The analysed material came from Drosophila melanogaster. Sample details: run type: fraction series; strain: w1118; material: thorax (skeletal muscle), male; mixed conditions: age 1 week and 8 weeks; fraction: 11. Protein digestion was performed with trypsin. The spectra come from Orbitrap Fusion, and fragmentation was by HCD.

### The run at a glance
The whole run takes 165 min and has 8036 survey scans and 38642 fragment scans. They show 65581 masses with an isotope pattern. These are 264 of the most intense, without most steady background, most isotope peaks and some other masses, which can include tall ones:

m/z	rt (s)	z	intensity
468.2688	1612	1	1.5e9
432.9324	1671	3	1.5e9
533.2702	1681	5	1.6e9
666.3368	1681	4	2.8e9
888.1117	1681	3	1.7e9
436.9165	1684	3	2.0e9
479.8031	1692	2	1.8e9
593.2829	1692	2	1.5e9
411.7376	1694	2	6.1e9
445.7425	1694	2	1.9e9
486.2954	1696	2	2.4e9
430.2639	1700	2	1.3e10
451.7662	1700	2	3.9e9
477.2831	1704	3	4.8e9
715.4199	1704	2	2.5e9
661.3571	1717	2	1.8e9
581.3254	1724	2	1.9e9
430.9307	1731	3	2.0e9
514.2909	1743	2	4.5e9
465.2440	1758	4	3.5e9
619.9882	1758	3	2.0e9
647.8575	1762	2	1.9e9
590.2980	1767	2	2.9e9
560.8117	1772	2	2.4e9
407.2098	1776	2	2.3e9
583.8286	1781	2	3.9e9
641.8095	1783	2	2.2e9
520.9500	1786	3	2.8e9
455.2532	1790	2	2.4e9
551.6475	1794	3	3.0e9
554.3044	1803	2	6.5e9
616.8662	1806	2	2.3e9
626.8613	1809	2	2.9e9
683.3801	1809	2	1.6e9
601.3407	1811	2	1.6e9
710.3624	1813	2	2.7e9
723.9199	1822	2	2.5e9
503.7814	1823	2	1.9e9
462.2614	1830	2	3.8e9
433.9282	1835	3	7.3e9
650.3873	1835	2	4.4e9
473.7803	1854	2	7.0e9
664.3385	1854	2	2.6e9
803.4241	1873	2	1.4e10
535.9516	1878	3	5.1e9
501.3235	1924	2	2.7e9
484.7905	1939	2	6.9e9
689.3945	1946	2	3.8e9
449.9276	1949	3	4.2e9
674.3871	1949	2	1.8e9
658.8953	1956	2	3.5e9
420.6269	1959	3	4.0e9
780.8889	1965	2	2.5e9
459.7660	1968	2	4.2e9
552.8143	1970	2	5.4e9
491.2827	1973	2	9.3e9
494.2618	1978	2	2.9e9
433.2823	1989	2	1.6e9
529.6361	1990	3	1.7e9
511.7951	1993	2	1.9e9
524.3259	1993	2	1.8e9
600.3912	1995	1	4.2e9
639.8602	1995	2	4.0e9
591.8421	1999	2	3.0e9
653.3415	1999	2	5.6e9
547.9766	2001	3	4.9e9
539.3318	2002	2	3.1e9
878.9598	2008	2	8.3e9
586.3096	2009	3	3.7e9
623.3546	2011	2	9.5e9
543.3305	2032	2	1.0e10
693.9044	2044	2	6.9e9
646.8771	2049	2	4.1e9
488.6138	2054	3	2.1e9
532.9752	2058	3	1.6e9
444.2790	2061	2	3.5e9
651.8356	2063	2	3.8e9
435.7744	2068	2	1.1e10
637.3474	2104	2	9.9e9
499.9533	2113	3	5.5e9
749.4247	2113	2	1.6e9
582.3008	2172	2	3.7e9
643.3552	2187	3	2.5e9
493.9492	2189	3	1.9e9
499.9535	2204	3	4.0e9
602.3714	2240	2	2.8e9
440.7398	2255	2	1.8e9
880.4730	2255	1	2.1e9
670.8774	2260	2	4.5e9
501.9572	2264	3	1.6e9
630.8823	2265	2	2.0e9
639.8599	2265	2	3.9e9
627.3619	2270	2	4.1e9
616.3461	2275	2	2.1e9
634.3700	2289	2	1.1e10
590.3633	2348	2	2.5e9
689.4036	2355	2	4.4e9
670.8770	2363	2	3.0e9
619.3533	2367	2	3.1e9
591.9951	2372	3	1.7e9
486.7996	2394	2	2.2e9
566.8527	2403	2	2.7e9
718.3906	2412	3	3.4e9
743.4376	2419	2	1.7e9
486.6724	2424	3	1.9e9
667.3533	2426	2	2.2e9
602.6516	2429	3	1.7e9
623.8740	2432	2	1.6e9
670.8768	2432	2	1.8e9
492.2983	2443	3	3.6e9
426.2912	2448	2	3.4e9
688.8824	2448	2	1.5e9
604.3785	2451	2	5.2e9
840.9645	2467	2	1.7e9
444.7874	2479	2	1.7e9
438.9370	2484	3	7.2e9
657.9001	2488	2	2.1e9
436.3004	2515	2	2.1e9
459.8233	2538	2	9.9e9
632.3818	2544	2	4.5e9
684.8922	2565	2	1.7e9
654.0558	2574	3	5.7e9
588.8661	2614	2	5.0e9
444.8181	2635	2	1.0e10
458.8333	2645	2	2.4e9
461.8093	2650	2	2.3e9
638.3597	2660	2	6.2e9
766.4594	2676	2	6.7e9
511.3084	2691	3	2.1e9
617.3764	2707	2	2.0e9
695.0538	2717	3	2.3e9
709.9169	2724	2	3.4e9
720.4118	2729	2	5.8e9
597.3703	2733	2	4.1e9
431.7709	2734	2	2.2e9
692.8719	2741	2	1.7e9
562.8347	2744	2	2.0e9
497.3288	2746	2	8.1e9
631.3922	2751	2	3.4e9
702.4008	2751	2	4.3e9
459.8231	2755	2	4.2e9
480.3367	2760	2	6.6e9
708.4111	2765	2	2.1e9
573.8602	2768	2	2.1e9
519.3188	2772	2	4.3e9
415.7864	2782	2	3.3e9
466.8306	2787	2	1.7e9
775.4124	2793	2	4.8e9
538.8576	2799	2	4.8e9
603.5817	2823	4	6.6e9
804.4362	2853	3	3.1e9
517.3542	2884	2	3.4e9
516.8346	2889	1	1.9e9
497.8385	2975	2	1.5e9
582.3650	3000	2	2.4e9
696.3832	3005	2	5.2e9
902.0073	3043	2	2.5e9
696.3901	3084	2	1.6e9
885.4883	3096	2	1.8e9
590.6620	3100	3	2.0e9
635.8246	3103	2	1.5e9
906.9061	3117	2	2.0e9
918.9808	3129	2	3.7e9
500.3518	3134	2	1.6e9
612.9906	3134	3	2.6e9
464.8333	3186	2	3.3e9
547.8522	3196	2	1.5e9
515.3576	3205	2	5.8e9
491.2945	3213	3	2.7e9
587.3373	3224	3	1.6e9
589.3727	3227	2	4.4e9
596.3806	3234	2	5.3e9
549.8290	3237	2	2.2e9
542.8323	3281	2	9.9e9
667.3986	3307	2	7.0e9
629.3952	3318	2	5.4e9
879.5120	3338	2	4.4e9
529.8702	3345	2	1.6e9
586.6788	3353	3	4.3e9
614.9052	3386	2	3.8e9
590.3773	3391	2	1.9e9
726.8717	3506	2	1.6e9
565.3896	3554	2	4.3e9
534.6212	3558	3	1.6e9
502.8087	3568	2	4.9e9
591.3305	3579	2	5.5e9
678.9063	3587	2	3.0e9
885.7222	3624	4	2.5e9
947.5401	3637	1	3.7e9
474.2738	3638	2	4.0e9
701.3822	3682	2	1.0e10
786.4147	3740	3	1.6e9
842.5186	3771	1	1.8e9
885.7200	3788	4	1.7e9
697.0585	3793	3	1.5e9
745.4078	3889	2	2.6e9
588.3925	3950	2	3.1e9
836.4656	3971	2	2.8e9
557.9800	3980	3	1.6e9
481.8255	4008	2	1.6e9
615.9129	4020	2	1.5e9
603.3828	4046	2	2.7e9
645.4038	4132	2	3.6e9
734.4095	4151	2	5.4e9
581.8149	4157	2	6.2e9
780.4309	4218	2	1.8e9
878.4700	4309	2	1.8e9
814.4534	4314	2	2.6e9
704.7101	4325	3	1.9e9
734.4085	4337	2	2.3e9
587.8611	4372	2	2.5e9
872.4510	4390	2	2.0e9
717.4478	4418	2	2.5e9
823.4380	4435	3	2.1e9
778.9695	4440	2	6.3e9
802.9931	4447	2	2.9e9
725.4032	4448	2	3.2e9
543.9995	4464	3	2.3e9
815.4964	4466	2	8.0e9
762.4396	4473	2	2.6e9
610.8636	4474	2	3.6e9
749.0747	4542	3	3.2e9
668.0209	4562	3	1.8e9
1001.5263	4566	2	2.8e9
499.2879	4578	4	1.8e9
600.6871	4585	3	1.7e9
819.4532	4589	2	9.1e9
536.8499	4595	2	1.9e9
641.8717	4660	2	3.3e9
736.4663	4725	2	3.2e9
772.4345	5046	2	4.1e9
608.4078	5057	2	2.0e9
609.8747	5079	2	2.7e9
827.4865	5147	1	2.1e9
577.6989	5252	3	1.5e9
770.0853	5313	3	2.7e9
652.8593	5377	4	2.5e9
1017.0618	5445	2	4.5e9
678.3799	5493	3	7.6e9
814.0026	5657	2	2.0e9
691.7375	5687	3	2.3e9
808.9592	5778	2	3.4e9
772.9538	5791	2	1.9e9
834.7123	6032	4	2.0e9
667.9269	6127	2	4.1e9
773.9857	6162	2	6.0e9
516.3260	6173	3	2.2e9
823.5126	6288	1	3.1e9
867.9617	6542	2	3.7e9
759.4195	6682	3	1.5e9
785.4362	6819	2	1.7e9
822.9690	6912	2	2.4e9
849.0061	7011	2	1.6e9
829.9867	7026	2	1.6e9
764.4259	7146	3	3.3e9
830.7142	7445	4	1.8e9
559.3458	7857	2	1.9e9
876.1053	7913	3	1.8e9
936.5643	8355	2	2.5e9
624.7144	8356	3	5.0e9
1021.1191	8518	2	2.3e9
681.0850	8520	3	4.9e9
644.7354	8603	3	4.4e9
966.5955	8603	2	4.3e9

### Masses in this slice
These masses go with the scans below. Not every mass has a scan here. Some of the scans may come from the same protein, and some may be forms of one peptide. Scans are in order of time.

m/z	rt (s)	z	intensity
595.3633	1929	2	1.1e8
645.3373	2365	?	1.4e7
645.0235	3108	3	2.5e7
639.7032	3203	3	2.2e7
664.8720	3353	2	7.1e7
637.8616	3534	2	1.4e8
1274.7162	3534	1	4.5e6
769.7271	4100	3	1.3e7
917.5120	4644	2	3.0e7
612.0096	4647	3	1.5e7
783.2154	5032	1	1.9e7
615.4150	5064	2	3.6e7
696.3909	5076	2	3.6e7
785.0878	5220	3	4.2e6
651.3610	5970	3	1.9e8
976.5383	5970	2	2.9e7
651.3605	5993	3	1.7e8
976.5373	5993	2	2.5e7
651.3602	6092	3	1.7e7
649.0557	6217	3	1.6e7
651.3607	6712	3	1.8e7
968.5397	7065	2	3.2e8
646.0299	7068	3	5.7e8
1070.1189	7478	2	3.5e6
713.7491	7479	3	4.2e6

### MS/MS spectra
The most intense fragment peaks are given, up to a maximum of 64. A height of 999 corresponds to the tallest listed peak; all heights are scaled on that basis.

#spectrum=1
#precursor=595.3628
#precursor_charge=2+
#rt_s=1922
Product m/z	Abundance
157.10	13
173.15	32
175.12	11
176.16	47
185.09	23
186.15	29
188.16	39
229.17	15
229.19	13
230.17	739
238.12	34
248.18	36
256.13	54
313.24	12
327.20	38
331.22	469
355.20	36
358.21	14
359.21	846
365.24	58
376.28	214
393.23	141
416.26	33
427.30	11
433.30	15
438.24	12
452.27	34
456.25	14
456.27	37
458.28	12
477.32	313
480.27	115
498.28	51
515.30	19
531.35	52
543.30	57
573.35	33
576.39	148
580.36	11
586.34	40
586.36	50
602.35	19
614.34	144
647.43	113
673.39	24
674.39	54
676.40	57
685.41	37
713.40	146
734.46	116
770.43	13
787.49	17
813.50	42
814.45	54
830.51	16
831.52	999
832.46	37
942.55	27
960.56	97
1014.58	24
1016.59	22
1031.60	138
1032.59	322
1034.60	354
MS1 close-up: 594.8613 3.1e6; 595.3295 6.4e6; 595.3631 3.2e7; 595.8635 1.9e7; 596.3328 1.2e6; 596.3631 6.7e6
Assigned peaks: {"y(1)": 376.28, "y(2)": 477.32, "y(3)": 576.39, "y(4)": 647.43, "y(5)": 734.46, "y(6)": 831.52, "y(6)^2": 416.26, "b(1)": 359.21, "b(2)": 456.27, "b(3)": 543.30, "b(4)": 614.34, "b(5)": 713.40, "b(6)": 814.45, "y(6)-H2O": 813.50, "a(1)": 331.22, "a(3)": 515.30, "a(4)": 586.34, "a(5)": 685.41, "p-H2O^2": 586.36, "PS-CO internal": 157.10, "PS internal": 185.09, "PSA-H2O internal": 238.12, "PSA internal": 256.13, "PSAV internal": 355.20, "PSAVT internal": 456.25, "whole tag": 230.17}
Putative peptide: (tmt)-EPSAVTK(tmt)
Match probability: 0.99
Source protein: Very-long-chain (3R)-3-hydroxyacyl-CoA dehydratase (Hacd1, Q9VKD2)

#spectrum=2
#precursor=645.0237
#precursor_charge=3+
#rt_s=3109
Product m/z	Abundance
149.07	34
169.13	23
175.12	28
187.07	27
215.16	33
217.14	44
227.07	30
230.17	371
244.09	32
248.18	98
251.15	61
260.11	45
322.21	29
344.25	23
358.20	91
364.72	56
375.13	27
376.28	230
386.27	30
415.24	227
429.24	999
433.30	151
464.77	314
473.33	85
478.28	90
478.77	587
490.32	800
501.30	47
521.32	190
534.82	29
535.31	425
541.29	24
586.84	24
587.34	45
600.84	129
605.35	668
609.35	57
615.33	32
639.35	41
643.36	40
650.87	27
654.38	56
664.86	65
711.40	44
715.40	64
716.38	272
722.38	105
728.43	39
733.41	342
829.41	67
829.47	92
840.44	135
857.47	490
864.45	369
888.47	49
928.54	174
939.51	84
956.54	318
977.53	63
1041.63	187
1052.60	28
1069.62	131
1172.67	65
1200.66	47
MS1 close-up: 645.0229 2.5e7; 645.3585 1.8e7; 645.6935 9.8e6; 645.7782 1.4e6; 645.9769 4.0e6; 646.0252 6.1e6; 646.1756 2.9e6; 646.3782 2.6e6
Assigned peaks: {"y(1)": 376.28, "y(2)": 433.30, "y(3)": 490.32, "y(4)": 605.35, "y(5)": 733.41, "y(6)": 864.45, "y(7)": 977.53, "b(1)": 386.27, "b(2)": 501.30, "b(2)^2": 251.15, "b(5)": 728.43, "b(5)^2": 364.72, "b(6)": 857.47, "b(6)^2": 429.24, "b(7)": 956.54, "b(7)^2": 478.77, "b(8)": 1069.62, "b(8)^2": 535.31, "b(9)": 1200.66, "b(9)^2": 600.84, "b(10)^2": 664.86, "b(11)^2": 722.38, "y(4)-H2O": 587.34, "y(5)-H2O": 715.40, "y(5)-NH3": 716.38, "y(5)-H2O^2": 358.20, "b(3)-NH3": 541.29, "b(4)-NH3": 654.38, "b(5)-NH3": 711.40, "b(6)-NH3": 840.44, "b(7)-NH3": 939.51, "b(8)-NH3": 1052.60, "a(6)": 829.47, "a(7)": 928.54, "a(8)": 1041.63, "a(9)": 1172.67, "p-NH3^3": 639.35, "GE internal": 187.07, "QD internal": 244.09, "MQ internal": 260.11, "MQD internal": 375.13, "whole tag": 230.17}
Putative peptide: (tmt)-RDGIGEVIMQDGGK(tmt)
Match probability: 0.99
Source protein: Intermembrane lipid transfer protein Vps13 (Vps13, A1Z713)

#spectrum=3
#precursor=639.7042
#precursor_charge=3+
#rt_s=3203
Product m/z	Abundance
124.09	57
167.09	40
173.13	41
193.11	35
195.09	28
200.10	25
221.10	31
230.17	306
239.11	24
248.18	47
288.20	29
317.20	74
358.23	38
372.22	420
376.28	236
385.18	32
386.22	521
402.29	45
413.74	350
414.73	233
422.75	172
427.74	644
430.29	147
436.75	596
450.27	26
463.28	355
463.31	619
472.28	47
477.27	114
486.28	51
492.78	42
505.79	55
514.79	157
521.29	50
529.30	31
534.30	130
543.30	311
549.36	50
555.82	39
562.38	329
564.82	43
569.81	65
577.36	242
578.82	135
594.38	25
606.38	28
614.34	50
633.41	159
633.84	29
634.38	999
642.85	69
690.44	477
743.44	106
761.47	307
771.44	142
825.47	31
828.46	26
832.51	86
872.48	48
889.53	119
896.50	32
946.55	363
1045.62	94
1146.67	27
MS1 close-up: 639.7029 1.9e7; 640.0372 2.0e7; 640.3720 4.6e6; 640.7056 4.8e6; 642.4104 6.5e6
Assigned peaks: {"y(1)": 376.28, "y(2)": 463.31, "y(3)": 562.38, "y(4)": 633.41, "y(5)": 690.44, "y(6)": 761.47, "y(7)": 832.51, "y(8)": 889.53, "y(9)": 946.55, "y(10)": 1045.62, "y(11)": 1146.67, "b(1)": 317.20, "b(2)": 430.29, "b(3)": 577.36, "b(4)": 634.38, "b(5)": 771.44, "b(5)^2": 386.22, "b(6)": 872.48, "b(6)^2": 436.75, "b(7)^2": 486.28, "b(8)^2": 514.79, "b(9)^2": 543.30, "b(10)^2": 578.82, "b(11)^2": 614.34, "b(12)^2": 642.85, "b(6)-H2O^2": 427.74, "b(7)-H2O^2": 477.27, "b(8)-H2O^2": 505.79, "b(9)-H2O^2": 534.30, "b(10)-H2O^2": 569.81, "b(12)-H2O^2": 633.84, "a(2)": 402.29, "a(3)": 549.36, "a(4)": 606.38, "a(5)": 743.44, "GH-CO internal": 167.09, "GH internal": 195.09, "GAA internal": 200.10, "HT-H2O internal": 221.10, "HT internal": 239.11, "whole tag": 230.17}
Putative peptide: (tmt)-SLFGHTVGGAAGAVSK(tmt)
Match probability: 0.99
Source protein: Intermembrane lipid transfer protein Vps13 (Vps13, A1Z713)

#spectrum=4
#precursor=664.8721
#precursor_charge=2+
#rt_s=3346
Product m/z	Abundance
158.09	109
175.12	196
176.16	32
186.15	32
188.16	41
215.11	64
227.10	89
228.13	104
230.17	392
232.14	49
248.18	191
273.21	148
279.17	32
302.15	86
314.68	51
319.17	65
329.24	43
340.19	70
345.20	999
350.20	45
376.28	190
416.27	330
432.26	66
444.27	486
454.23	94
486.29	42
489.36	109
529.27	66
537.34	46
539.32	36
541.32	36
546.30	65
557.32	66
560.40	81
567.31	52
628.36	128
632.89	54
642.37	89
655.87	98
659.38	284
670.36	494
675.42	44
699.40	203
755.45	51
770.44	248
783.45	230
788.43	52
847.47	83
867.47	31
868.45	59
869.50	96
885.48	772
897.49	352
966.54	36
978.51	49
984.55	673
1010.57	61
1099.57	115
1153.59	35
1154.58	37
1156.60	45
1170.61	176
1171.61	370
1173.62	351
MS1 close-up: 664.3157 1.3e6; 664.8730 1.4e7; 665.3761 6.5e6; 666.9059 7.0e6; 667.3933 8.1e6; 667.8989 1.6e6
Assigned peaks: {"y(1)": 175.12, "y(2)": 232.14, "y(3)": 319.17, "y(4)": 432.26, "y(5)": 546.30, "y(6)": 659.38, "y(7)": 788.43, "y(8)": 885.48, "y(9)": 984.55, "b(1)": 345.20, "b(2)": 444.27, "b(3)": 541.32, "b(4)": 670.36, "b(5)": 783.45, "b(6)": 897.49, "b(7)": 1010.57, "y(1)-NH3": 158.09, "y(2)-NH3": 215.11, "y(3)-NH3": 302.15, "y(5)-NH3": 529.27, "y(8)-H2O": 867.47, "y(8)-NH3": 868.45, "y(9)-H2O": 966.54, "a(2)": 416.27, "a(4)": 642.37, "a(5)": 755.45, "p-H2O^2": 655.87, "PE internal": 227.10, "LN internal": 228.13, "PEL internal": 340.19, "PELN internal": 454.23, "PELNL internal": 567.31, "whole tag": 230.17}
Putative peptide: (tmt)-DVPELNLSGR
Match probability: 0.99
Source protein: Intermembrane lipid transfer protein Vps13 (Vps13, A1Z713)

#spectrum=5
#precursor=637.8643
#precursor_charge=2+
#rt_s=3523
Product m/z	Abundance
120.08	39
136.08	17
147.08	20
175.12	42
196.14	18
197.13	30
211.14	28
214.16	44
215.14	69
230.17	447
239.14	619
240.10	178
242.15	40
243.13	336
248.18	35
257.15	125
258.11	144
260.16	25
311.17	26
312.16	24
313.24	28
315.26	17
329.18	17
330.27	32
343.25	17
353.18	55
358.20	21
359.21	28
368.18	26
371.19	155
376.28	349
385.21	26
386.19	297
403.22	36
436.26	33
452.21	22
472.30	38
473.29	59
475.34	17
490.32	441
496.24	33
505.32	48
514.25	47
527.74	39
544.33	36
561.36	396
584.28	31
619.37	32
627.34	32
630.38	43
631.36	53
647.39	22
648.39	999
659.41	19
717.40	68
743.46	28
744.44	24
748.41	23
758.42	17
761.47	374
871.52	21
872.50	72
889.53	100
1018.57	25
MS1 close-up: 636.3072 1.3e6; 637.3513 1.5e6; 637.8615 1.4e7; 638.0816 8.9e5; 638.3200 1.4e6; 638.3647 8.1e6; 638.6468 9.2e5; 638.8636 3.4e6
Assigned peaks: {"y(1)": 376.28, "y(2)": 490.32, "y(3)": 561.36, "y(4)": 648.39, "y(5)": 761.47, "y(6)": 889.53, "y(7)": 1018.57, "b(2)": 257.15, "b(3)": 386.19, "b(4)": 514.25, "b(5)": 627.34, "y(2)-NH3": 473.29, "y(3)-NH3": 544.33, "y(4)-H2O": 630.38, "y(4)-NH3": 631.36, "y(5)-H2O": 743.46, "y(5)-NH3": 744.44, "y(6)-H2O": 871.52, "y(6)-NH3": 872.50, "y(6)-H2O^2": 436.26, "b(2)-H2O": 239.14, "b(3)-H2O": 368.18, "b(4)-H2O": 496.24, "a(3)": 358.20, "QL-CO internal": 214.16, "LE-CO internal": 215.14, "EQ-H2O internal": 240.10, "QL internal": 242.15, "LE internal": 243.13, "EQ internal": 258.11, "QLS-H2O internal": 311.17, "QLS internal": 329.18, "LEQ-H2O internal": 353.18, "LEQ internal": 371.19, "whole tag": 230.17}
Putative peptide: (ac)-TLEQLSANK(tmt)
Match probability: 0.99
Source protein: S-formylglutathione hydrolase (CG4390-RB, C6SUZ3)

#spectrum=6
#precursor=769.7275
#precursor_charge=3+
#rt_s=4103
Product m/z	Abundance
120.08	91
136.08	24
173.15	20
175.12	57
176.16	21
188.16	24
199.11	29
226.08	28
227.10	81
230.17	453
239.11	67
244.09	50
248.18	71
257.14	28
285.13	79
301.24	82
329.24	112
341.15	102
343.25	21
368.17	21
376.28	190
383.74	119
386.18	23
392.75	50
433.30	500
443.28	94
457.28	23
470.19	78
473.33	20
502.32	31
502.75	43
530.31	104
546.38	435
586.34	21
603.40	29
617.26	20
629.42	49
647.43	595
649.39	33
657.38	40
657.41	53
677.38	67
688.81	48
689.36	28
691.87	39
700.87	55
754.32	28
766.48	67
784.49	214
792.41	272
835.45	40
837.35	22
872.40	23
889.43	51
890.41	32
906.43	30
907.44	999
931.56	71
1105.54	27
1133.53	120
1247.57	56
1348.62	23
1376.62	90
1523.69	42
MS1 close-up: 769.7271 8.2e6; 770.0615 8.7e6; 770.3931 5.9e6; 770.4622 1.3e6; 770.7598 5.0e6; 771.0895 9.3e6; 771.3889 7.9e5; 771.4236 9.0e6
Assigned peaks: {"y(1)": 376.28, "y(2)": 433.30, "y(3)": 546.38, "y(4)": 647.43, "y(5)": 784.49, "y(5)^2": 392.75, "y(6)": 931.56, "y(10)^2": 700.87, "y(13)^2": 889.43, "b(1)": 329.24, "b(2)": 443.28, "b(3)": 530.31, "b(4)": 677.38, "b(5)": 792.41, "b(6)": 907.44, "b(8)": 1133.53, "b(9)": 1247.57, "b(10)": 1376.62, "b(11)": 1523.69, "y(4)-H2O": 629.42, "y(5)-H2O": 766.48, "y(5)-H2O^2": 383.74, "y(6)-H2O^2": 457.28, "y(10)-H2O^2": 691.87, "b(6)-NH3": 890.41, "b(13)-H2O^2": 872.40, "a(1)": 301.24, "a(3)": 502.32, "a(4)": 649.39, "a(8)": 1105.54, "a(10)": 1348.62, "PE-CO internal": 199.11, "EN-H2O internal": 226.08, "PE internal": 227.10, "HT internal": 239.11, "EN internal": 244.09, "FH-CO internal": 257.14, "FH internal": 285.13, "PEN internal": 341.15, "FHT-H2O internal": 368.17, "FHT internal": 386.18, "PENE internal": 470.19, "PENEF internal": 617.26, "PENEFH internal": 754.32, "imm F": 120.08, "whole tag": 230.17}
Putative peptide: (tmt)-VNSFDDPENEFHTIGK(tmt)
Match probability: 0.99
Source protein: Cytochrome P450 9b1 (Cyp9b1, Q9V4I0)

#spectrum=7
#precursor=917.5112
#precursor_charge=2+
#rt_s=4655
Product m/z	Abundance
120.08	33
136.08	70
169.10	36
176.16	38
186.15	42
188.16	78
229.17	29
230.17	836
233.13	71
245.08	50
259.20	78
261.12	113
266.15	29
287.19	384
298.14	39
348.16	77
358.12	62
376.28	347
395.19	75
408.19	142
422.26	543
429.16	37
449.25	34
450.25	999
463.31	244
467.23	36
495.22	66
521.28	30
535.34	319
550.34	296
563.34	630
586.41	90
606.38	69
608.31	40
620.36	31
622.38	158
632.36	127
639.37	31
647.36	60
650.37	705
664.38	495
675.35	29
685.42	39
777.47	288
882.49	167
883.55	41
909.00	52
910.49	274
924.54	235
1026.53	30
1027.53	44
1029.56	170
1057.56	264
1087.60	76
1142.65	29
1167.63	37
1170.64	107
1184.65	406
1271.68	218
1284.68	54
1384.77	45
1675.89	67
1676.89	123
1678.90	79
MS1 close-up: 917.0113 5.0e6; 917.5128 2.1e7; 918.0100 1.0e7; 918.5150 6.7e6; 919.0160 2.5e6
Assigned peaks: {"y(1)": 376.28, "y(2)": 463.31, "y(3)": 550.34, "y(4)": 664.38, "y(5)": 777.47, "y(6)": 924.54, "y(7)": 1087.60, "y(8)": 1184.65, "y(9)": 1271.68, "y(10)": 1384.77, "b(1)": 287.19, "b(2)": 450.25, "b(3)": 563.34, "b(4)": 650.37, "b(6)": 910.49, "b(7)": 1057.56, "b(8)": 1170.64, "b(9)": 1284.68, "y(4)-NH3": 647.36, "y(8)-NH3": 1167.63, "b(4)-H2O": 632.36, "a(1)": 259.20, "a(2)": 422.26, "a(3)": 535.34, "a(4)": 622.38, "a(6)": 882.49, "a(7)": 1029.56, "a(8)": 1142.65, "p-NH3^2": 909.00, "PY-CO internal": 233.13, "PY internal": 261.12, "SPY internal": 348.16, "PYF internal": 408.19, "SPYF internal": 495.22, "PYFI internal": 521.28, "imm F": 120.08, "imm Y": 136.08, "whole tag": 230.17}
Putative peptide: (tmt)-GYISPYFINSSK(tmt)
Match probability: 0.99
Source protein: Heat shock protein 60A (Hsp60A, O02649)

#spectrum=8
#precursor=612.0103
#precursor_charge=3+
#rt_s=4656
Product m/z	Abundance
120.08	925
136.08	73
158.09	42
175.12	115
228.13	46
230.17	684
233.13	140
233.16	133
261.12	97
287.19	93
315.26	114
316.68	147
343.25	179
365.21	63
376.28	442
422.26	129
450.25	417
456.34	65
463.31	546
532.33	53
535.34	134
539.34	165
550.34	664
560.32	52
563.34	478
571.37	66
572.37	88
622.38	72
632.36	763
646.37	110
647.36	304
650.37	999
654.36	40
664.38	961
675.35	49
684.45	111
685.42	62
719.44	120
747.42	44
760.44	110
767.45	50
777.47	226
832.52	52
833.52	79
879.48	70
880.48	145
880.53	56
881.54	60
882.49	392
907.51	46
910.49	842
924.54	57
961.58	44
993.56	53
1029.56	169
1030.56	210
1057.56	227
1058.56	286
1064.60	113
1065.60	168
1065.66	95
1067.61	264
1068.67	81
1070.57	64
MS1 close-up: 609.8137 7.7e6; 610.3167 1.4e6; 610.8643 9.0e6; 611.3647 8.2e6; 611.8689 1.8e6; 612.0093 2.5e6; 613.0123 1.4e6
The same neutral mass as scan 7, in a different charge state and at about the same time. Shared peaks include that scan's b(6), b(7), y(1), y(2), y(3), y(4), y(5) and y(6).
Assigned peaks: {"y(1)": 376.28, "y(2)": 463.31, "y(3)": 550.34, "y(4)": 664.38, "y(5)": 777.47, "y(6)": 924.54, "b(1)": 287.19, "b(2)": 450.25, "b(3)": 563.34, "b(4)": 650.37, "b(5)": 747.42, "b(6)": 910.49, "b(7)": 1057.56, "y(3)-H2O": 532.33, "y(4)-H2O": 646.37, "y(4)-NH3": 647.36, "y(5)-NH3": 760.44, "y(6)-NH3": 907.51, "y(7)-NH3": 1070.57, "b(4)-H2O": 632.36, "a(2)": 422.26, "a(3)": 535.34, "a(4)": 622.38, "a(6)": 882.49, "a(7)": 1029.56, "IN internal": 228.13, "PY-CO internal": 233.13, "PY internal": 261.12, "imm F": 120.08, "imm Y": 136.08, "whole tag": 230.17, "a(7) iso1": 1030.56, "b(7) iso1": 1058.56}
Putative peptide: (tmt)-GYISPYFINSSK(tmt)
Match probability: 0.99
Source protein: Heat shock protein 60A (Hsp60A, O02649)

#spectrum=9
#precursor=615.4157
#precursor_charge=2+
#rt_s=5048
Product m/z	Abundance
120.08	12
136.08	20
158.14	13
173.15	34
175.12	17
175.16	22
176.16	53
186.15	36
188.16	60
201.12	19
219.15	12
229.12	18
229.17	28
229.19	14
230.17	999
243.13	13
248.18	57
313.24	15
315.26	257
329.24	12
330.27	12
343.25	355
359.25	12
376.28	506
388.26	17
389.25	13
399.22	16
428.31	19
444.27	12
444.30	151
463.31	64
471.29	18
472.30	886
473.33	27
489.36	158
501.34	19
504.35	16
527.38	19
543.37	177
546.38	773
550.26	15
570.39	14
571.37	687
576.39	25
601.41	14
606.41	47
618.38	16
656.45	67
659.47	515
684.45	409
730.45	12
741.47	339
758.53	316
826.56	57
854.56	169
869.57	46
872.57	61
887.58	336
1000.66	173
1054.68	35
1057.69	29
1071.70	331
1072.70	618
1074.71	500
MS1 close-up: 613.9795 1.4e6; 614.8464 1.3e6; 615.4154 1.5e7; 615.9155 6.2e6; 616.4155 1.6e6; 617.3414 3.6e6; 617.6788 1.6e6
Assigned peaks: {"y(1)": 376.28, "y(2)": 489.36, "y(3)": 546.38, "y(4)": 659.47, "y(5)": 758.53, "y(6)": 887.58, "b(1)": 343.25, "b(2)": 472.30, "b(3)": 571.37, "b(4)": 684.45, "b(5)": 741.47, "b(6)": 854.56, "y(1)-NH3": 359.25, "y(6)-H2O": 869.57, "a(1)": 315.26, "a(2)": 444.30, "a(3)": 543.37, "a(4)": 656.45, "a(6)": 826.56, "p-H2O^2": 606.41, "EV-CO internal": 201.12, "EV internal": 229.12, "EVIG internal": 399.22, "whole tag": 230.17}
Putative peptide: (tmt)-LEVIGLK(tmt)
Match probability: 0.99
Source protein: GH05617p (Dmel\CG5783, Q9VJ98)

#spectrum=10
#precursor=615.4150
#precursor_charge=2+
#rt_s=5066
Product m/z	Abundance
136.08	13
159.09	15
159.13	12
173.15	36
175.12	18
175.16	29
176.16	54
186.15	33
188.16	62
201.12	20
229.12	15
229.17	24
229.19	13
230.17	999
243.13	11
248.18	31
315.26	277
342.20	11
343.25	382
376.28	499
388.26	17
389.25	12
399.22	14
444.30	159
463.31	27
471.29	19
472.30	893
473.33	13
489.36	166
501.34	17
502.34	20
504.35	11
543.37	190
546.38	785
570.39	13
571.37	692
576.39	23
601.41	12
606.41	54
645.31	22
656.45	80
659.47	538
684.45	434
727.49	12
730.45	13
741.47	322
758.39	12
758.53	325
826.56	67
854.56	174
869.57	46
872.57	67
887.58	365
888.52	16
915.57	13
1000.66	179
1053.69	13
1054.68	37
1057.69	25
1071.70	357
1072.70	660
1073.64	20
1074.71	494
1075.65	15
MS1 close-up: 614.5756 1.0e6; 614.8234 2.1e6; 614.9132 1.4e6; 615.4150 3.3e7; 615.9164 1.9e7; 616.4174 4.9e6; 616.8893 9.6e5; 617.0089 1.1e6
Same precursor as scan 9 and at about the same time. Shared peaks include scan 9's b(5), b(6), y(1), y(2), y(3), y(4), y(5) and y(6).
Assigned peaks: {"y(1)": 376.28, "y(2)": 489.36, "y(3)": 546.38, "y(4)": 659.47, "y(5)": 758.53, "y(6)": 887.58, "b(1)": 343.25, "b(2)": 472.30, "b(3)": 571.37, "b(4)": 684.45, "b(5)": 741.47, "b(6)": 854.56, "y(6)-H2O": 869.57, "a(1)": 315.26, "a(2)": 444.30, "a(3)": 543.37, "a(4)": 656.45, "a(6)": 826.56, "p-H2O^2": 606.41, "EV-CO internal": 201.12, "EV internal": 229.12, "EVI internal": 342.20, "EVIG internal": 399.22, "whole tag": 230.17}
Putative peptide: (tmt)-LEVIGLK(tmt)
Match probability: 0.99
Source protein: GH05617p (Dmel\CG5783, Q9VJ98)

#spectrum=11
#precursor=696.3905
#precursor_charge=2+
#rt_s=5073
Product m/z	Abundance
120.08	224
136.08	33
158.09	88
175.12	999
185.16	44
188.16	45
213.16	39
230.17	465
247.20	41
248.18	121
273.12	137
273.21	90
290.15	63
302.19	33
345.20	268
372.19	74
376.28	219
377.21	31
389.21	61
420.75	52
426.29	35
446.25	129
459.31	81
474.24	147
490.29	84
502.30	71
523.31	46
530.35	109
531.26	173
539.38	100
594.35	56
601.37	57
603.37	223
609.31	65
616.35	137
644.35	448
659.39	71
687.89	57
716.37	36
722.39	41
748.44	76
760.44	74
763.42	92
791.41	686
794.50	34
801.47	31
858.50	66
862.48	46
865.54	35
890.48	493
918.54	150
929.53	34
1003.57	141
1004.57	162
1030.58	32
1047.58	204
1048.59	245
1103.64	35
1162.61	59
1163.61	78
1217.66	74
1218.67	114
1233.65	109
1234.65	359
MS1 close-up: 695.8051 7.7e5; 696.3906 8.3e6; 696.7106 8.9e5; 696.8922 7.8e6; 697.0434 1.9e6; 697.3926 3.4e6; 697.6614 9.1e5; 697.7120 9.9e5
Assigned peaks: {"y(1)": 175.12, "y(2)": 290.15, "y(3)": 389.21, "y(4)": 502.30, "y(5)": 601.37, "y(6)": 748.44, "y(8)": 918.54, "y(9)": 1047.58, "b(1)": 345.20, "b(2)": 474.24, "b(3)": 531.26, "b(4)": 644.35, "b(5)": 791.41, "b(6)": 890.48, "b(7)": 1003.57, "b(9)": 1217.66, "y(1)-NH3": 158.09, "y(2)-NH3": 273.12, "y(3)-NH3": 372.19, "a(2)": 446.25, "a(4)": 616.35, "a(5)": 763.42, "a(6)": 862.48, "VI-CO internal": 185.16, "VI internal": 213.16, "imm F": 120.08, "whole tag": 230.17, "b(7) iso1": 1004.57, "y(9) iso1": 1048.59}
Putative peptide: (tmt)-DEGLFVIVDR
Match probability: 0.99
Source protein: GH05617p (Dmel\CG5783, Q9VJ98)

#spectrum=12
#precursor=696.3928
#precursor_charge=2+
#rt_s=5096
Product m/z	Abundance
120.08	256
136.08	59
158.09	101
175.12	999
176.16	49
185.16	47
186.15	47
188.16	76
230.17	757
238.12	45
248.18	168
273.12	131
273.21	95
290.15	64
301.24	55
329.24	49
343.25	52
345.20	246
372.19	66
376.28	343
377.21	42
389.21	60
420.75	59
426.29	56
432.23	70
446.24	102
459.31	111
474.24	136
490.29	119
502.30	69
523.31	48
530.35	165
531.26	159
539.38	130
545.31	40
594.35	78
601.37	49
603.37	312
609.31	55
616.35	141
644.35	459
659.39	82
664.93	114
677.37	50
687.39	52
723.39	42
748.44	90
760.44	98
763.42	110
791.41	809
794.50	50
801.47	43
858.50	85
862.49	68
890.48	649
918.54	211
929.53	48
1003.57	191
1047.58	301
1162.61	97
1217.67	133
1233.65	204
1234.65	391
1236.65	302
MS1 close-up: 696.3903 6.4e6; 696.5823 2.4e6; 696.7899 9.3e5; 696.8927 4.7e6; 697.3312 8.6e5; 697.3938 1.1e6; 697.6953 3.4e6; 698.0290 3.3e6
The same precursor as scan 11 and at about the same time. Recurring here: scan 11's y(1), y(2), y(3), y(4), y(5), y(6), y(8) and y(9).
Assigned peaks: {"y(1)": 175.12, "y(2)": 290.15, "y(3)": 389.21, "y(4)": 502.30, "y(5)": 601.37, "y(6)": 748.44, "y(8)": 918.54, "y(9)": 1047.58, "b(1)": 345.20, "b(2)": 474.24, "b(3)": 531.26, "b(4)": 644.35, "b(5)": 791.41, "b(6)": 890.48, "b(7)": 1003.57, "b(9)": 1217.67, "y(1)-NH3": 158.09, "y(2)-NH3": 273.12, "y(3)-NH3": 372.19, "a(2)": 446.24, "a(4)": 616.35, "a(5)": 763.42, "a(6)": 862.49, "p-H2O^2": 687.39, "imm F": 120.08, "whole tag": 230.17}
Putative peptide: (tmt)-DEGLFVIVDR
Match probability: 0.99
Source protein: GH05617p (Dmel\CG5783, Q9VJ98)

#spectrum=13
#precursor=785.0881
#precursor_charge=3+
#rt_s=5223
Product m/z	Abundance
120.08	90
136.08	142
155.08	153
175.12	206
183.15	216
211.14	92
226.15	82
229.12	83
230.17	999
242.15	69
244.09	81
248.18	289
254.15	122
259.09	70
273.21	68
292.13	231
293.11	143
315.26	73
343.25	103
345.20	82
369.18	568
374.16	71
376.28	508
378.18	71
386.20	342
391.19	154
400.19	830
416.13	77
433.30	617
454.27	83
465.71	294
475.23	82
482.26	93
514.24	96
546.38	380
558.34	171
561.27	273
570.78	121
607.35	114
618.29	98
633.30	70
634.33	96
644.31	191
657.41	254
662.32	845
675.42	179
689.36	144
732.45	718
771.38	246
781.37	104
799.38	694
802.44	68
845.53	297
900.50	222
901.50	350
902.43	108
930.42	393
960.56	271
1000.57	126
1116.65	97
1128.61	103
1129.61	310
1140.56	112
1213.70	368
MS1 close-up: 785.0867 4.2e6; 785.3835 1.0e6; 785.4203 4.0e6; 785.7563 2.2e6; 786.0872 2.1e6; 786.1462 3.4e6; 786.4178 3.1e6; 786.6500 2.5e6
Assigned peaks: {"y(1)": 376.28, "y(2)": 433.30, "y(3)": 546.38, "y(4)": 675.42, "y(5)": 732.45, "y(6)": 845.53, "y(7)": 960.56, "y(9)": 1116.65, "y(10)": 1213.70, "y(10)^2": 607.35, "b(1)": 345.20, "b(3)": 561.27, "b(4)": 662.32, "b(5)": 799.38, "b(5)^2": 400.19, "b(6)": 930.42, "b(6)^2": 465.71, "b(7)^2": 514.24, "b(8)": 1140.56, "b(8)^2": 570.78, "y(4)-H2O": 657.41, "b(4)-H2O": 644.31, "b(5)-H2O": 781.37, "b(5)-H2O^2": 391.19, "a(4)": 634.33, "a(5)": 771.38, "a(6)": 902.43, "PG internal": 155.08, "PL-CO internal": 183.15, "PL internal": 211.14, "DI internal": 229.12, "PGV internal": 254.15, "PGVD internal": 369.18, "PGVDI internal": 482.26, "whole tag": 230.17}
Putative peptide: (tmt)-DSETHMPLPGVDIGEIGK(tmt)
Match probability: 0.99
Source protein: Acyl-coenzyme A oxidase (Acox57D-d, Q9W2G8)

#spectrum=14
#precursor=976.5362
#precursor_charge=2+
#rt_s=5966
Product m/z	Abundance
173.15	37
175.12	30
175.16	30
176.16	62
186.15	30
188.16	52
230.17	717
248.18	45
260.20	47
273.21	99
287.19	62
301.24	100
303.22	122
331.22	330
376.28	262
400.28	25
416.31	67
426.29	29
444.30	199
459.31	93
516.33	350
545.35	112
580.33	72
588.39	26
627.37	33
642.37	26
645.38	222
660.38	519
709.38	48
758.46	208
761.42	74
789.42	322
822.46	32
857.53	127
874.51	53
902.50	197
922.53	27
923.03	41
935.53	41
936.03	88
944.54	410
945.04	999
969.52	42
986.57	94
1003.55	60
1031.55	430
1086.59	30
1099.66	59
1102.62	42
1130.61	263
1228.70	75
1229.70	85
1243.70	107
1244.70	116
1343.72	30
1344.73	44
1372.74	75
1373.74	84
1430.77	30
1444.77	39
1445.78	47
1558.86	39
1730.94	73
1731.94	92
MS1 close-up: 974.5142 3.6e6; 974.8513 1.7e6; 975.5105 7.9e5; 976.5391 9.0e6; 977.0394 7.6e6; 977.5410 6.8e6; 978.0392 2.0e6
Assigned peaks: {"y(1)": 376.28, "y(3)": 580.33, "y(4)": 709.38, "y(5)": 822.46, "b(1)": 331.22, "b(2)": 444.30, "b(3)": 545.35, "b(4)": 660.38, "b(5)": 789.42, "b(6)": 902.50, "b(7)": 1031.55, "b(8)": 1130.61, "b(9)": 1243.70, "b(10)": 1372.74, "y(2)-CH4SO": 459.31, "y(3)-CH4SO": 516.33, "y(4)-CH4SO": 645.38, "y(5)-CH4SO": 758.46, "y(6)-CH4SO": 857.53, "y(7)-CH4SO": 986.57, "y(8)-CH4SO": 1099.66, "y(9)-CH4SO": 1228.70, "y(10)-CH4SO": 1343.72, "y(11)-CH4SO": 1444.77, "b(2)-H2O": 426.29, "b(4)-H2O": 642.37, "a(1)": 303.22, "a(2)": 416.31, "a(5)": 761.42, "a(6)": 874.51, "a(7)": 1003.55, "a(8)": 1102.62, "p-CH4SO^2": 944.54, "whole tag": 230.17, "y(9)-CH4SO iso1": 1229.70, "b(9) iso1": 1244.70, "y(10)-CH4SO iso1": 1344.73, "b(10) iso1": 1373.74, "y(11)-CH4SO iso1": 1445.78}
Putative peptide: (tmt)-TLTDELEVIEGM(ox)K(tmt)
Match probability: 0.99
Source protein: Heat shock protein 60A (Hsp60A, O02649)

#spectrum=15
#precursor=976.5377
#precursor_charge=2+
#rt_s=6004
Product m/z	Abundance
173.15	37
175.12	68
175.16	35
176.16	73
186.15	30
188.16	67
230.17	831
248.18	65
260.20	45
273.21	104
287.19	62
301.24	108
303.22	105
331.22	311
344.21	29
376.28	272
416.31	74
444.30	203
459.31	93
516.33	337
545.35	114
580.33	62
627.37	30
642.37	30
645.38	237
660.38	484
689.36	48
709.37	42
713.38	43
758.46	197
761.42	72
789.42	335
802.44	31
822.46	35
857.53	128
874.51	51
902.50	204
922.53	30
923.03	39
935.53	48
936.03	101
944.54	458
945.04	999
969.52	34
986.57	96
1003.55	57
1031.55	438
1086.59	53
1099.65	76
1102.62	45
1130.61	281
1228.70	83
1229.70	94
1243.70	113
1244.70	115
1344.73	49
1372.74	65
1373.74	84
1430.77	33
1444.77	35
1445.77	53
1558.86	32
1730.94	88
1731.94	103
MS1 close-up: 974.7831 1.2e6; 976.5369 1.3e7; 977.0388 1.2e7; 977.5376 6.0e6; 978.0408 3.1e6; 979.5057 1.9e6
Same precursor as scan 14. Shared peaks include that scan's b(7), b(8), b(9), b(10), y(1), y(3), y(4) and y(5).
Assigned peaks: {"y(1)": 376.28, "y(3)": 580.33, "y(4)": 709.37, "y(5)": 822.46, "b(1)": 331.22, "b(2)": 444.30, "b(3)": 545.35, "b(4)": 660.38, "b(5)": 789.42, "b(6)": 902.50, "b(7)": 1031.55, "b(8)": 1130.61, "b(9)": 1243.70, "b(10)": 1372.74, "y(2)-CH4SO": 459.31, "y(3)-CH4SO": 516.33, "y(4)-CH4SO": 645.38, "y(5)-CH4SO": 758.46, "y(6)-CH4SO": 857.53, "y(7)-CH4SO": 986.57, "y(8)-CH4SO": 1099.65, "y(9)-CH4SO": 1228.70, "y(11)-CH4SO": 1444.77, "b(4)-H2O": 642.37, "a(1)": 303.22, "a(2)": 416.31, "a(5)": 761.42, "a(6)": 874.51, "a(7)": 1003.55, "a(8)": 1102.62, "p-CH4SO^2": 944.54, "whole tag": 230.17, "p-CH4SO^2 iso1": 945.04, "y(9)-CH4SO iso1": 1229.70, "b(9) iso1": 1244.70, "b(10) iso1": 1373.74, "y(11)-CH4SO iso1": 1445.77}
Putative peptide: (tmt)-TLTDELEVIEGM(ox)K(tmt)
Match probability: 0.99
Source protein: Heat shock protein 60A (Hsp60A, O02649)

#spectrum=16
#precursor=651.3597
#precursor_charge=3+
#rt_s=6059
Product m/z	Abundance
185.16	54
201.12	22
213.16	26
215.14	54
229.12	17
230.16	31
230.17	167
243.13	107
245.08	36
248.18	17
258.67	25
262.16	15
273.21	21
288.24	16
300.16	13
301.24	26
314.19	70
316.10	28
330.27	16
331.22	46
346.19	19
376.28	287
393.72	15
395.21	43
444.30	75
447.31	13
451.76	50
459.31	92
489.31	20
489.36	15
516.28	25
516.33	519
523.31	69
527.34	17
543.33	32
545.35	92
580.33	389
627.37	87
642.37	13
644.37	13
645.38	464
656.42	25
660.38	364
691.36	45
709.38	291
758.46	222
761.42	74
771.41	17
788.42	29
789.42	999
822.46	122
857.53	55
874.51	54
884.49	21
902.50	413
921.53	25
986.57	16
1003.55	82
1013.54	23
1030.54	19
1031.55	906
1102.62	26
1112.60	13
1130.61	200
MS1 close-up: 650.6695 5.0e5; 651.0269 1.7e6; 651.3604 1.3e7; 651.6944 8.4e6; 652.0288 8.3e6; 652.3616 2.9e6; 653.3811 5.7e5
The same neutral mass as scan 14, in a different charge state, but 2 min later. Recurring here: scan 14's b(5), b(6), b(7), b(8), y(1), y(3), y(4) and y(5).
Assigned peaks: {"y(1)": 376.28, "y(2)": 523.31, "y(2)^2": 262.16, "y(3)": 580.33, "y(4)": 709.38, "y(5)": 822.46, "y(6)": 921.53, "b(1)": 331.22, "b(2)": 444.30, "b(3)": 545.35, "b(4)": 660.38, "b(5)": 789.42, "b(6)": 902.50, "b(7)": 1031.55, "b(8)": 1130.61, "y(2)-CH4SO": 459.31, "y(2)-CH4SO^2": 230.16, "y(3)-CH4SO": 516.33, "y(4)-CH4SO": 645.38, "y(4)-H2O": 691.36, "y(4)-H2O^2": 346.19, "y(5)-CH4SO": 758.46, "y(6)-CH4SO": 857.53, "y(7)-CH4SO": 986.57, "b(3)-H2O": 527.34, "b(4)-H2O": 642.37, "b(5)-H2O": 771.41, "b(6)-H2O": 884.49, "b(7)-H2O": 1013.54, "b(8)-H2O": 1112.60, "a(5)": 761.42, "a(6)": 874.51, "a(7)": 1003.55, "a(8)": 1102.62, "VI-CO internal": 185.16, "EV-CO internal": 201.12, "VI internal": 213.16, "LT internal": 215.14, "EV internal": 229.12, "EL internal": 243.13, "DE internal": 245.08, "IEG internal": 300.16, "whole tag": 230.17}
Putative peptide: (tmt)-TLTDELEVIEGM(ox)K(tmt)
Match probability: 0.99
Source protein: Heat shock protein 60A (Hsp60A, O02649)

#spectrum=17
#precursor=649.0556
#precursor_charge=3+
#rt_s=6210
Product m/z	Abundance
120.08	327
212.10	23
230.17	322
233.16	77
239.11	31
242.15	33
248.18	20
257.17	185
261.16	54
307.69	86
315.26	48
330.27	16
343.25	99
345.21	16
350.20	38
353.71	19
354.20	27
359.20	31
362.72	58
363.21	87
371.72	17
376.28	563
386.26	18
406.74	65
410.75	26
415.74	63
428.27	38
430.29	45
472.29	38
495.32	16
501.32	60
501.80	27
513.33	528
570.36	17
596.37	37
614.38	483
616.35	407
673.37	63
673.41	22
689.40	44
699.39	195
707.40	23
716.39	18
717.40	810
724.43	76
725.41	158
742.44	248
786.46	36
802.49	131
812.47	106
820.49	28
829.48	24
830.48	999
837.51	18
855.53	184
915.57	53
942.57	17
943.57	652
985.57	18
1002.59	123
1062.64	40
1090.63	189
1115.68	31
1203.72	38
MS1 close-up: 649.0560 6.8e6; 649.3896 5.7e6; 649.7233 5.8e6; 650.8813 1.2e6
Assigned peaks: {"y(1)": 376.28, "y(2)": 513.33, "y(2)^2": 257.17, "y(3)": 614.38, "y(3)^2": 307.69, "y(4)": 742.44, "y(4)^2": 371.72, "y(5)": 855.53, "y(5)^2": 428.27, "y(6)": 1002.59, "y(6)^2": 501.80, "y(7)": 1115.68, "b(1)": 343.25, "b(2)": 430.29, "b(3)": 501.32, "b(4)": 616.35, "b(5)": 717.40, "b(6)": 830.48, "b(7)": 943.57, "b(8)": 1090.63, "b(9)": 1203.72, "y(2)-H2O": 495.32, "y(3)-H2O": 596.37, "y(4)-H2O": 724.43, "y(4)-NH3": 725.41, "y(4)-H2O^2": 362.72, "y(4)-NH3^2": 363.21, "y(5)-H2O": 837.51, "y(6)-NH3": 985.57, "b(5)-H2O": 699.39, "b(6)-H2O": 812.47, "a(1)": 315.26, "a(5)": 689.40, "a(6)": 802.49, "a(7)": 915.57, "a(8)": 1062.64, "LF-CO internal": 233.16, "TH internal": 239.11, "LQ internal": 242.15, "LF internal": 261.16, "imm F": 120.08, "whole tag": 230.17}
Putative peptide: (tmt)-ISADTLLFLQTHK(tmt)
Match probability: 0.99
Source protein: Ceramide transfer protein (cert, Q9Y128)

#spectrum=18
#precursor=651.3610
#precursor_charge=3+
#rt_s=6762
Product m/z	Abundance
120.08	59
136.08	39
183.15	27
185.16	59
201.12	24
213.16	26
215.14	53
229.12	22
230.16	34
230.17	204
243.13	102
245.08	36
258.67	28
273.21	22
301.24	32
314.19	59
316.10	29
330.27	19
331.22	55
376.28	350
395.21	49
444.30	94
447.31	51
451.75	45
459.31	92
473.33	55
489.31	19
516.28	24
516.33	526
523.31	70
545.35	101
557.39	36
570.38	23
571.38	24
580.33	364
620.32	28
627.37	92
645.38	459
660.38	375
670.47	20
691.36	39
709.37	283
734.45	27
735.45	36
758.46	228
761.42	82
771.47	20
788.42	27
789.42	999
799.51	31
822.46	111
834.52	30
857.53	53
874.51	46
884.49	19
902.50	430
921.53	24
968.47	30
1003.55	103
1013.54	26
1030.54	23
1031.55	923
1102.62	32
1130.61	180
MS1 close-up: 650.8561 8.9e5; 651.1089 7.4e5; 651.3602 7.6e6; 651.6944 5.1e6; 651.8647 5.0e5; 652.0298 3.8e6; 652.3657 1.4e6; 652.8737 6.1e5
Same neutral mass as scan 15, at another charge, but 13 min later. The peaks in common include that scan's b(5), b(6), b(7), b(8), y(1), y(3), y(4) and y(5).
Assigned peaks: {"y(1)": 376.28, "y(2)": 523.31, "y(3)": 580.33, "y(4)": 709.37, "y(5)": 822.46, "y(6)": 921.53, "b(1)": 331.22, "b(2)": 444.30, "b(3)": 545.35, "b(4)": 660.38, "b(5)": 789.42, "b(6)": 902.50, "b(7)": 1031.55, "b(8)": 1130.61, "y(2)-CH4SO": 459.31, "y(3)-CH4SO": 516.33, "y(4)-CH4SO": 645.38, "y(4)-H2O": 691.36, "y(5)-CH4SO": 758.46, "y(6)-CH4SO": 857.53, "b(6)-H2O": 884.49, "b(7)-H2O": 1013.54, "a(5)": 761.42, "a(6)": 874.51, "a(7)": 1003.55, "a(8)": 1102.62, "VI-CO internal": 185.16, "EV-CO internal": 201.12, "VI internal": 213.16, "LT internal": 215.14, "EV internal": 229.12, "EL internal": 243.13, "DE internal": 245.08, "whole tag": 230.17}
Putative peptide: (tmt)-TLTDELEVIEGM(ox)K(tmt)
Match probability: 0.99
Source protein: Heat shock protein 60A (Hsp60A, O02649)

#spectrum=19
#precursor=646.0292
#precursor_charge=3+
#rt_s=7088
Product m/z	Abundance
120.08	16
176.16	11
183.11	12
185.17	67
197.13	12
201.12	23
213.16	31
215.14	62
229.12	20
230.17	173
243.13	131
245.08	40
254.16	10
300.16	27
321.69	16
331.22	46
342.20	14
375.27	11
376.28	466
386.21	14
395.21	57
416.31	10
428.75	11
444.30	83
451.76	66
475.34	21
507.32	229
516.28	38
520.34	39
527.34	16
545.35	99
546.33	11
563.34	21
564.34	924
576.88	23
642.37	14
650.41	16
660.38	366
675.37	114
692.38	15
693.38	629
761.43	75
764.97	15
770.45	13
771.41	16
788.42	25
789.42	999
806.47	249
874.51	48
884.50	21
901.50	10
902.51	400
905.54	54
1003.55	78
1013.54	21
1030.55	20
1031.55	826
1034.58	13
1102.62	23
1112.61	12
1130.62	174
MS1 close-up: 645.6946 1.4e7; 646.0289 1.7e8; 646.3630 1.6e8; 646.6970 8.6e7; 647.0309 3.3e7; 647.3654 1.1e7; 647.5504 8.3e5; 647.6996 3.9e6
Relative to scan 16, the neutral mass is about 15.99 Da lighter. The peaks in common include scan 16's b(2), b(3), b(4), b(5), b(6), b(7), b(8) and y(1). Shifted by that mass, divided by the ion's charge: scan 16's y(2) to 507.32, y(2)^2 to 254.16, y(3) to 564.34, y(4) to 693.38, y(5) to 806.47.
Assigned peaks: {"y(1)": 376.28, "y(2)": 507.32, "y(2)^2": 254.16, "y(3)": 564.34, "y(4)": 693.38, "y(5)": 806.47, "y(6)": 905.54, "y(7)": 1034.58, "b(1)": 331.22, "b(2)": 444.30, "b(3)": 545.35, "b(4)": 660.38, "b(5)": 789.42, "b(6)": 902.51, "b(7)": 1031.55, "b(8)": 1130.62, "y(3)-H2O": 546.33, "y(4)-H2O": 675.37, "b(3)-H2O": 527.34, "b(4)-H2O": 642.37, "b(5)-H2O": 771.41, "b(6)-H2O": 884.50, "b(7)-H2O": 1013.54, "b(8)-H2O": 1112.61, "a(2)": 416.31, "a(5)": 761.43, "a(6)": 874.51, "a(7)": 1003.55, "a(8)": 1102.62, "VI-CO internal": 185.17, "LT-H2O internal": 197.13, "EV-CO internal": 201.12, "VI internal": 213.16, "LT internal": 215.14, "EV internal": 229.12, "EL internal": 243.13, "DE internal": 245.08, "IEG internal": 300.16, "LEV internal": 342.20, "whole tag": 230.17}
Putative peptide: (tmt)-TLTDELEVIEGMK(tmt)
Match probability: 0.99
Source protein: Heat shock protein 60A (Hsp60A, O02649)

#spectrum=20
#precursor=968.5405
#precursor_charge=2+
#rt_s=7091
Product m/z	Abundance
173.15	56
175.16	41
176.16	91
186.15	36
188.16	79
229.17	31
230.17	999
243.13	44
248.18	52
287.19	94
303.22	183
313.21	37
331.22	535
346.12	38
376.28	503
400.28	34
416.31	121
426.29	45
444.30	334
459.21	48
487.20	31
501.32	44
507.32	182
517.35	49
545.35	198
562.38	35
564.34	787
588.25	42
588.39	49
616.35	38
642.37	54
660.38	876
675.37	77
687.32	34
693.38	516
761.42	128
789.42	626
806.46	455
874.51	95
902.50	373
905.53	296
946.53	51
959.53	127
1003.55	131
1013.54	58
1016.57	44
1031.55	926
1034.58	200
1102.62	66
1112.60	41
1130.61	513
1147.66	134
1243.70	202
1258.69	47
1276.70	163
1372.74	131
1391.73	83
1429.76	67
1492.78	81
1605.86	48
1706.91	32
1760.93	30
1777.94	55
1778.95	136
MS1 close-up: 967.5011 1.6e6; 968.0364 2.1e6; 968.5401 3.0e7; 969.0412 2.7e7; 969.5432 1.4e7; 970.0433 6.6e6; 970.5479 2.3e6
Same neutral mass as scan 19, in a different charge state and at about the same time. Recurring here: that scan's b(8), y(1), y(2), y(3), y(4), y(5), y(6) and y(7).
Assigned peaks: {"y(1)": 376.28, "y(2)": 507.32, "y(3)": 564.34, "y(4)": 693.38, "y(5)": 806.46, "y(6)": 905.53, "y(7)": 1034.58, "y(8)": 1147.66, "y(9)": 1276.70, "y(10)": 1391.73, "y(11)": 1492.78, "y(12)": 1605.86, "b(1)": 331.22, "b(2)": 444.30, "b(3)": 545.35, "b(4)": 660.38, "b(5)": 789.42, "b(6)": 902.50, "b(7)": 1031.55, "b(8)": 1130.61, "b(9)": 1243.70, "b(10)": 1372.74, "b(11)": 1429.76, "y(4)-H2O": 675.37, "y(7)-H2O": 1016.57, "y(9)-H2O": 1258.69, "b(2)-H2O": 426.29, "b(4)-H2O": 642.37, "b(7)-H2O": 1013.54, "b(8)-H2O": 1112.60, "a(1)": 303.22, "a(2)": 416.31, "a(3)": 517.35, "a(5)": 761.42, "a(6)": 874.51, "a(7)": 1003.55, "a(8)": 1102.62, "p-H2O^2": 959.53, "EL internal": 243.13, "TDE internal": 346.12, "LTDE internal": 459.21, "DELE internal": 487.20, "whole tag": 230.17}
Putative peptide: (tmt)-TLTDELEVIEGMK(tmt)
Match probability: 0.99
Source protein: Heat shock protein 60A (Hsp60A, O02649)

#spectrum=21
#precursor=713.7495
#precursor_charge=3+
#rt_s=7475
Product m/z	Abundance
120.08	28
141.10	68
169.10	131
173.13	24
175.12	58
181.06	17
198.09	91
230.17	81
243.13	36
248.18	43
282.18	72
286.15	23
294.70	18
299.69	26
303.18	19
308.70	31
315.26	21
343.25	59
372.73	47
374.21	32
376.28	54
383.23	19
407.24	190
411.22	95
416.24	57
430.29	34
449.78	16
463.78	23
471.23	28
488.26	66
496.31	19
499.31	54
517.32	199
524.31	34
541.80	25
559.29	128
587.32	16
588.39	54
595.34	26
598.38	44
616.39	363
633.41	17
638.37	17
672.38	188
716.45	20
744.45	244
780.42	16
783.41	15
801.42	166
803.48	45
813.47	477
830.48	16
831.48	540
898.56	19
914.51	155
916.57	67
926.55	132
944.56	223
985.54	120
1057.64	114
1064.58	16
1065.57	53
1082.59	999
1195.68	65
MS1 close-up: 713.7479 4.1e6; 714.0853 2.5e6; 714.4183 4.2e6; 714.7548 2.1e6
Assigned peaks: {"y(1)": 175.12, "y(2)": 303.18, "y(3)": 374.21, "y(4)": 488.26, "y(5)": 559.29, "y(6)": 672.38, "y(7)": 801.42, "y(8)": 914.51, "y(9)": 985.54, "y(10)": 1082.59, "y(10)^2": 541.80, "y(11)": 1195.68, "b(1)": 343.25, "b(2)": 430.29, "b(3)": 517.32, "b(4)": 616.39, "b(5)": 744.45, "b(6)": 831.48, "b(7)": 944.56, "b(8)": 1057.64, "y(2)-NH3": 286.15, "y(4)-NH3": 471.23, "y(7)-H2O": 783.41, "y(10)-H2O": 1064.58, "y(10)-NH3": 1065.57, "b(3)-H2O": 499.31, "b(4)-H2O": 598.38, "b(6)-H2O": 813.47, "b(7)-H2O": 926.55, "a(1)": 315.26, "a(4)": 588.39, "a(5)": 716.45, "a(6)": 803.48, "a(7)": 916.57, "PA-CO internal": 141.10, "PA internal": 169.10, "LE internal": 243.13, "IPA internal": 282.18, "PALE internal": 411.22, "PALEL internal": 524.31, "PALELA internal": 595.34, "whole tag": 230.17}
Putative peptide: (tmt)-ISSVQSIIPALELANAQR
Match probability: 0.99
Source protein: Heat shock protein 60A (Hsp60A, O02649)

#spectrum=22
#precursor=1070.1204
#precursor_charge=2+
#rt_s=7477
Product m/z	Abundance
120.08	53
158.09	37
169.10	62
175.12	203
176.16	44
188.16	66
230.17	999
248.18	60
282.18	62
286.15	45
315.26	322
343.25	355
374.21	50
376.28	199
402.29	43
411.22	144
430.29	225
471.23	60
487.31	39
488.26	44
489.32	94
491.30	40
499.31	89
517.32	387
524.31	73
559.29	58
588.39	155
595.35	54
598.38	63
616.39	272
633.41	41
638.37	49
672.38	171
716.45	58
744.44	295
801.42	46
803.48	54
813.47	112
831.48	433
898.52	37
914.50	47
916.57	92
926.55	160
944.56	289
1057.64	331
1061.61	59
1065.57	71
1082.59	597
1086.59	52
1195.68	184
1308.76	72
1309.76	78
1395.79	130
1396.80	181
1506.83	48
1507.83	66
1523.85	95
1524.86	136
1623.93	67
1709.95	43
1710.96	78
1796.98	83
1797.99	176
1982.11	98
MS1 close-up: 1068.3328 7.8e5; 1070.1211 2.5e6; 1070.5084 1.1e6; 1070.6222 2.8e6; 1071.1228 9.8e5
The same neutral mass as scan 21, in a different charge state and at about the same time. Shared peaks include that scan's y(3), y(4), y(5), y(6), y(7), y(8), y(10) and y(11).
Assigned peaks: {"y(1)": 175.12, "y(3)": 374.21, "y(4)": 488.26, "y(5)": 559.29, "y(6)": 672.38, "y(7)": 801.42, "y(8)": 914.50, "y(10)": 1082.59, "y(11)": 1195.68, "y(12)": 1308.76, "y(13)": 1395.79, "y(14)": 1523.85, "y(16)": 1709.95, "y(17)": 1796.98, "b(1)": 343.25, "b(2)": 430.29, "b(3)": 517.32, "b(4)": 616.39, "b(5)": 744.44, "b(6)": 831.48, "b(7)": 944.56, "b(8)": 1057.64, "y(1)-NH3": 158.09, "y(2)-NH3": 286.15, "y(4)-NH3": 471.23, "y(10)-NH3": 1065.57, "y(14)-NH3": 1506.83, "b(3)-H2O": 499.31, "b(4)-H2O": 598.38, "b(6)-H2O": 813.47, "b(7)-H2O": 926.55, "a(1)": 315.26, "a(2)": 402.29, "a(3)": 489.32, "a(4)": 588.39, "a(5)": 716.45, "a(6)": 803.48, "a(7)": 916.57, "p-NH3^2": 1061.61, "PA internal": 169.10, "IPA internal": 282.18, "PALE internal": 411.22, "PALEL internal": 524.31, "PALELA internal": 595.35, "whole tag": 230.17, "y(12) iso1": 1309.76, "y(13) iso1": 1396.80, "y(14)-NH3 iso1": 1507.83, "y(14) iso1": 1524.86, "y(16) iso1": 1710.96, "y(17) iso1": 1797.99}
Putative peptide: (tmt)-ISSVQSIIPALELANAQR
Match probability: 0.99
Source protein: Heat shock protein 60A (Hsp60A, O02649)

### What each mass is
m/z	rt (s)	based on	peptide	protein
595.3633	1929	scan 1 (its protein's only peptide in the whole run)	(tmt)-EPSAVTK(tmt)	Hacd1 (rests on one peptide)
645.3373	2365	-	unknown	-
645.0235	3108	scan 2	(tmt)-RDGIGEVIMQDGGK(tmt)	Vps13
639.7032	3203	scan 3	(tmt)-SLFGHTVGGAAGAVSK(tmt)	Vps13
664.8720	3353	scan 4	(tmt)-DVPELNLSGR	Vps13
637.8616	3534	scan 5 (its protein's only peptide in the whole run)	(ac)-TLEQLSANK(tmt)	S-formylglutathione hydrolase (C6SUZ3) (rests on one peptide)
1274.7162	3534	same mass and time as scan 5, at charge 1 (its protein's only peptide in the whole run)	(ac)-TLEQLSANK(tmt)	S-formylglutathione hydrolase (C6SUZ3) (rests on one peptide)
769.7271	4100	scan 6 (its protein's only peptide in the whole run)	(tmt)-VNSFDDPENEFHTIGK(tmt)	Cyp9b1 (rests on one peptide)
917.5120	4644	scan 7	(tmt)-GYISPYFINSSK(tmt)	Hsp60A
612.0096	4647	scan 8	(tmt)-GYISPYFINSSK(tmt)	Hsp60A
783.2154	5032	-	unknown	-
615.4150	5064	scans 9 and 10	(tmt)-LEVIGLK(tmt)	GH05617p (Q9VJ98)
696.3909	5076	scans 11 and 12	(tmt)-DEGLFVIVDR	GH05617p (Q9VJ98)
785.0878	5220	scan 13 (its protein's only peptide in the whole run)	(tmt)-DSETHMPLPGVDIGEIGK(tmt)	Acox57D-d (rests on one peptide)
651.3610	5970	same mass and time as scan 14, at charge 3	(tmt)-TLTDELEVIEGM(ox)K(tmt)	Hsp60A
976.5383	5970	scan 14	(tmt)-TLTDELEVIEGM(ox)K(tmt)	Hsp60A
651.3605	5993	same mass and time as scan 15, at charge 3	(tmt)-TLTDELEVIEGM(ox)K(tmt)	Hsp60A
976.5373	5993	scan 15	(tmt)-TLTDELEVIEGM(ox)K(tmt)	Hsp60A
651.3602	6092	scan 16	(tmt)-TLTDELEVIEGM(ox)K(tmt)	Hsp60A
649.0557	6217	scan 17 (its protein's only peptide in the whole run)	(tmt)-ISADTLLFLQTHK(tmt)	cert (rests on one peptide)
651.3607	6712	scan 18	(tmt)-TLTDELEVIEGM(ox)K(tmt)	Hsp60A
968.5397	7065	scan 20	(tmt)-TLTDELEVIEGMK(tmt)	Hsp60A
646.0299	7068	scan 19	(tmt)-TLTDELEVIEGMK(tmt)	Hsp60A
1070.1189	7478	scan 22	(tmt)-ISSVQSIIPALELANAQR	Hsp60A
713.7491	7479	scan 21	(tmt)-ISSVQSIIPALELANAQR	Hsp60A

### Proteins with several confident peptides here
- Scans 2, 3 and 4: 3 peptides of Intermembrane lipid transfer protein Vps13 (Vps13, A1Z713). These scans cover residues 1360-1369, 2615-2628 and 3039-3054 of its 3321 residues.
- Scans 7, 8, 14, 15, 16, 18, 19, 20, 21 and 22: 3 peptides of Heat shock protein 60A (Hsp60A, O02649). These scans cover residues 202-214, 218-229 and 247-264 of its 573 residues.
- Scans 9, 10, 11 and 12: 2 peptides of GH05617p (Dmel\CG5783, Q9VJ98). These scans cover residues 5-11 and 62-71 of its 287 residues.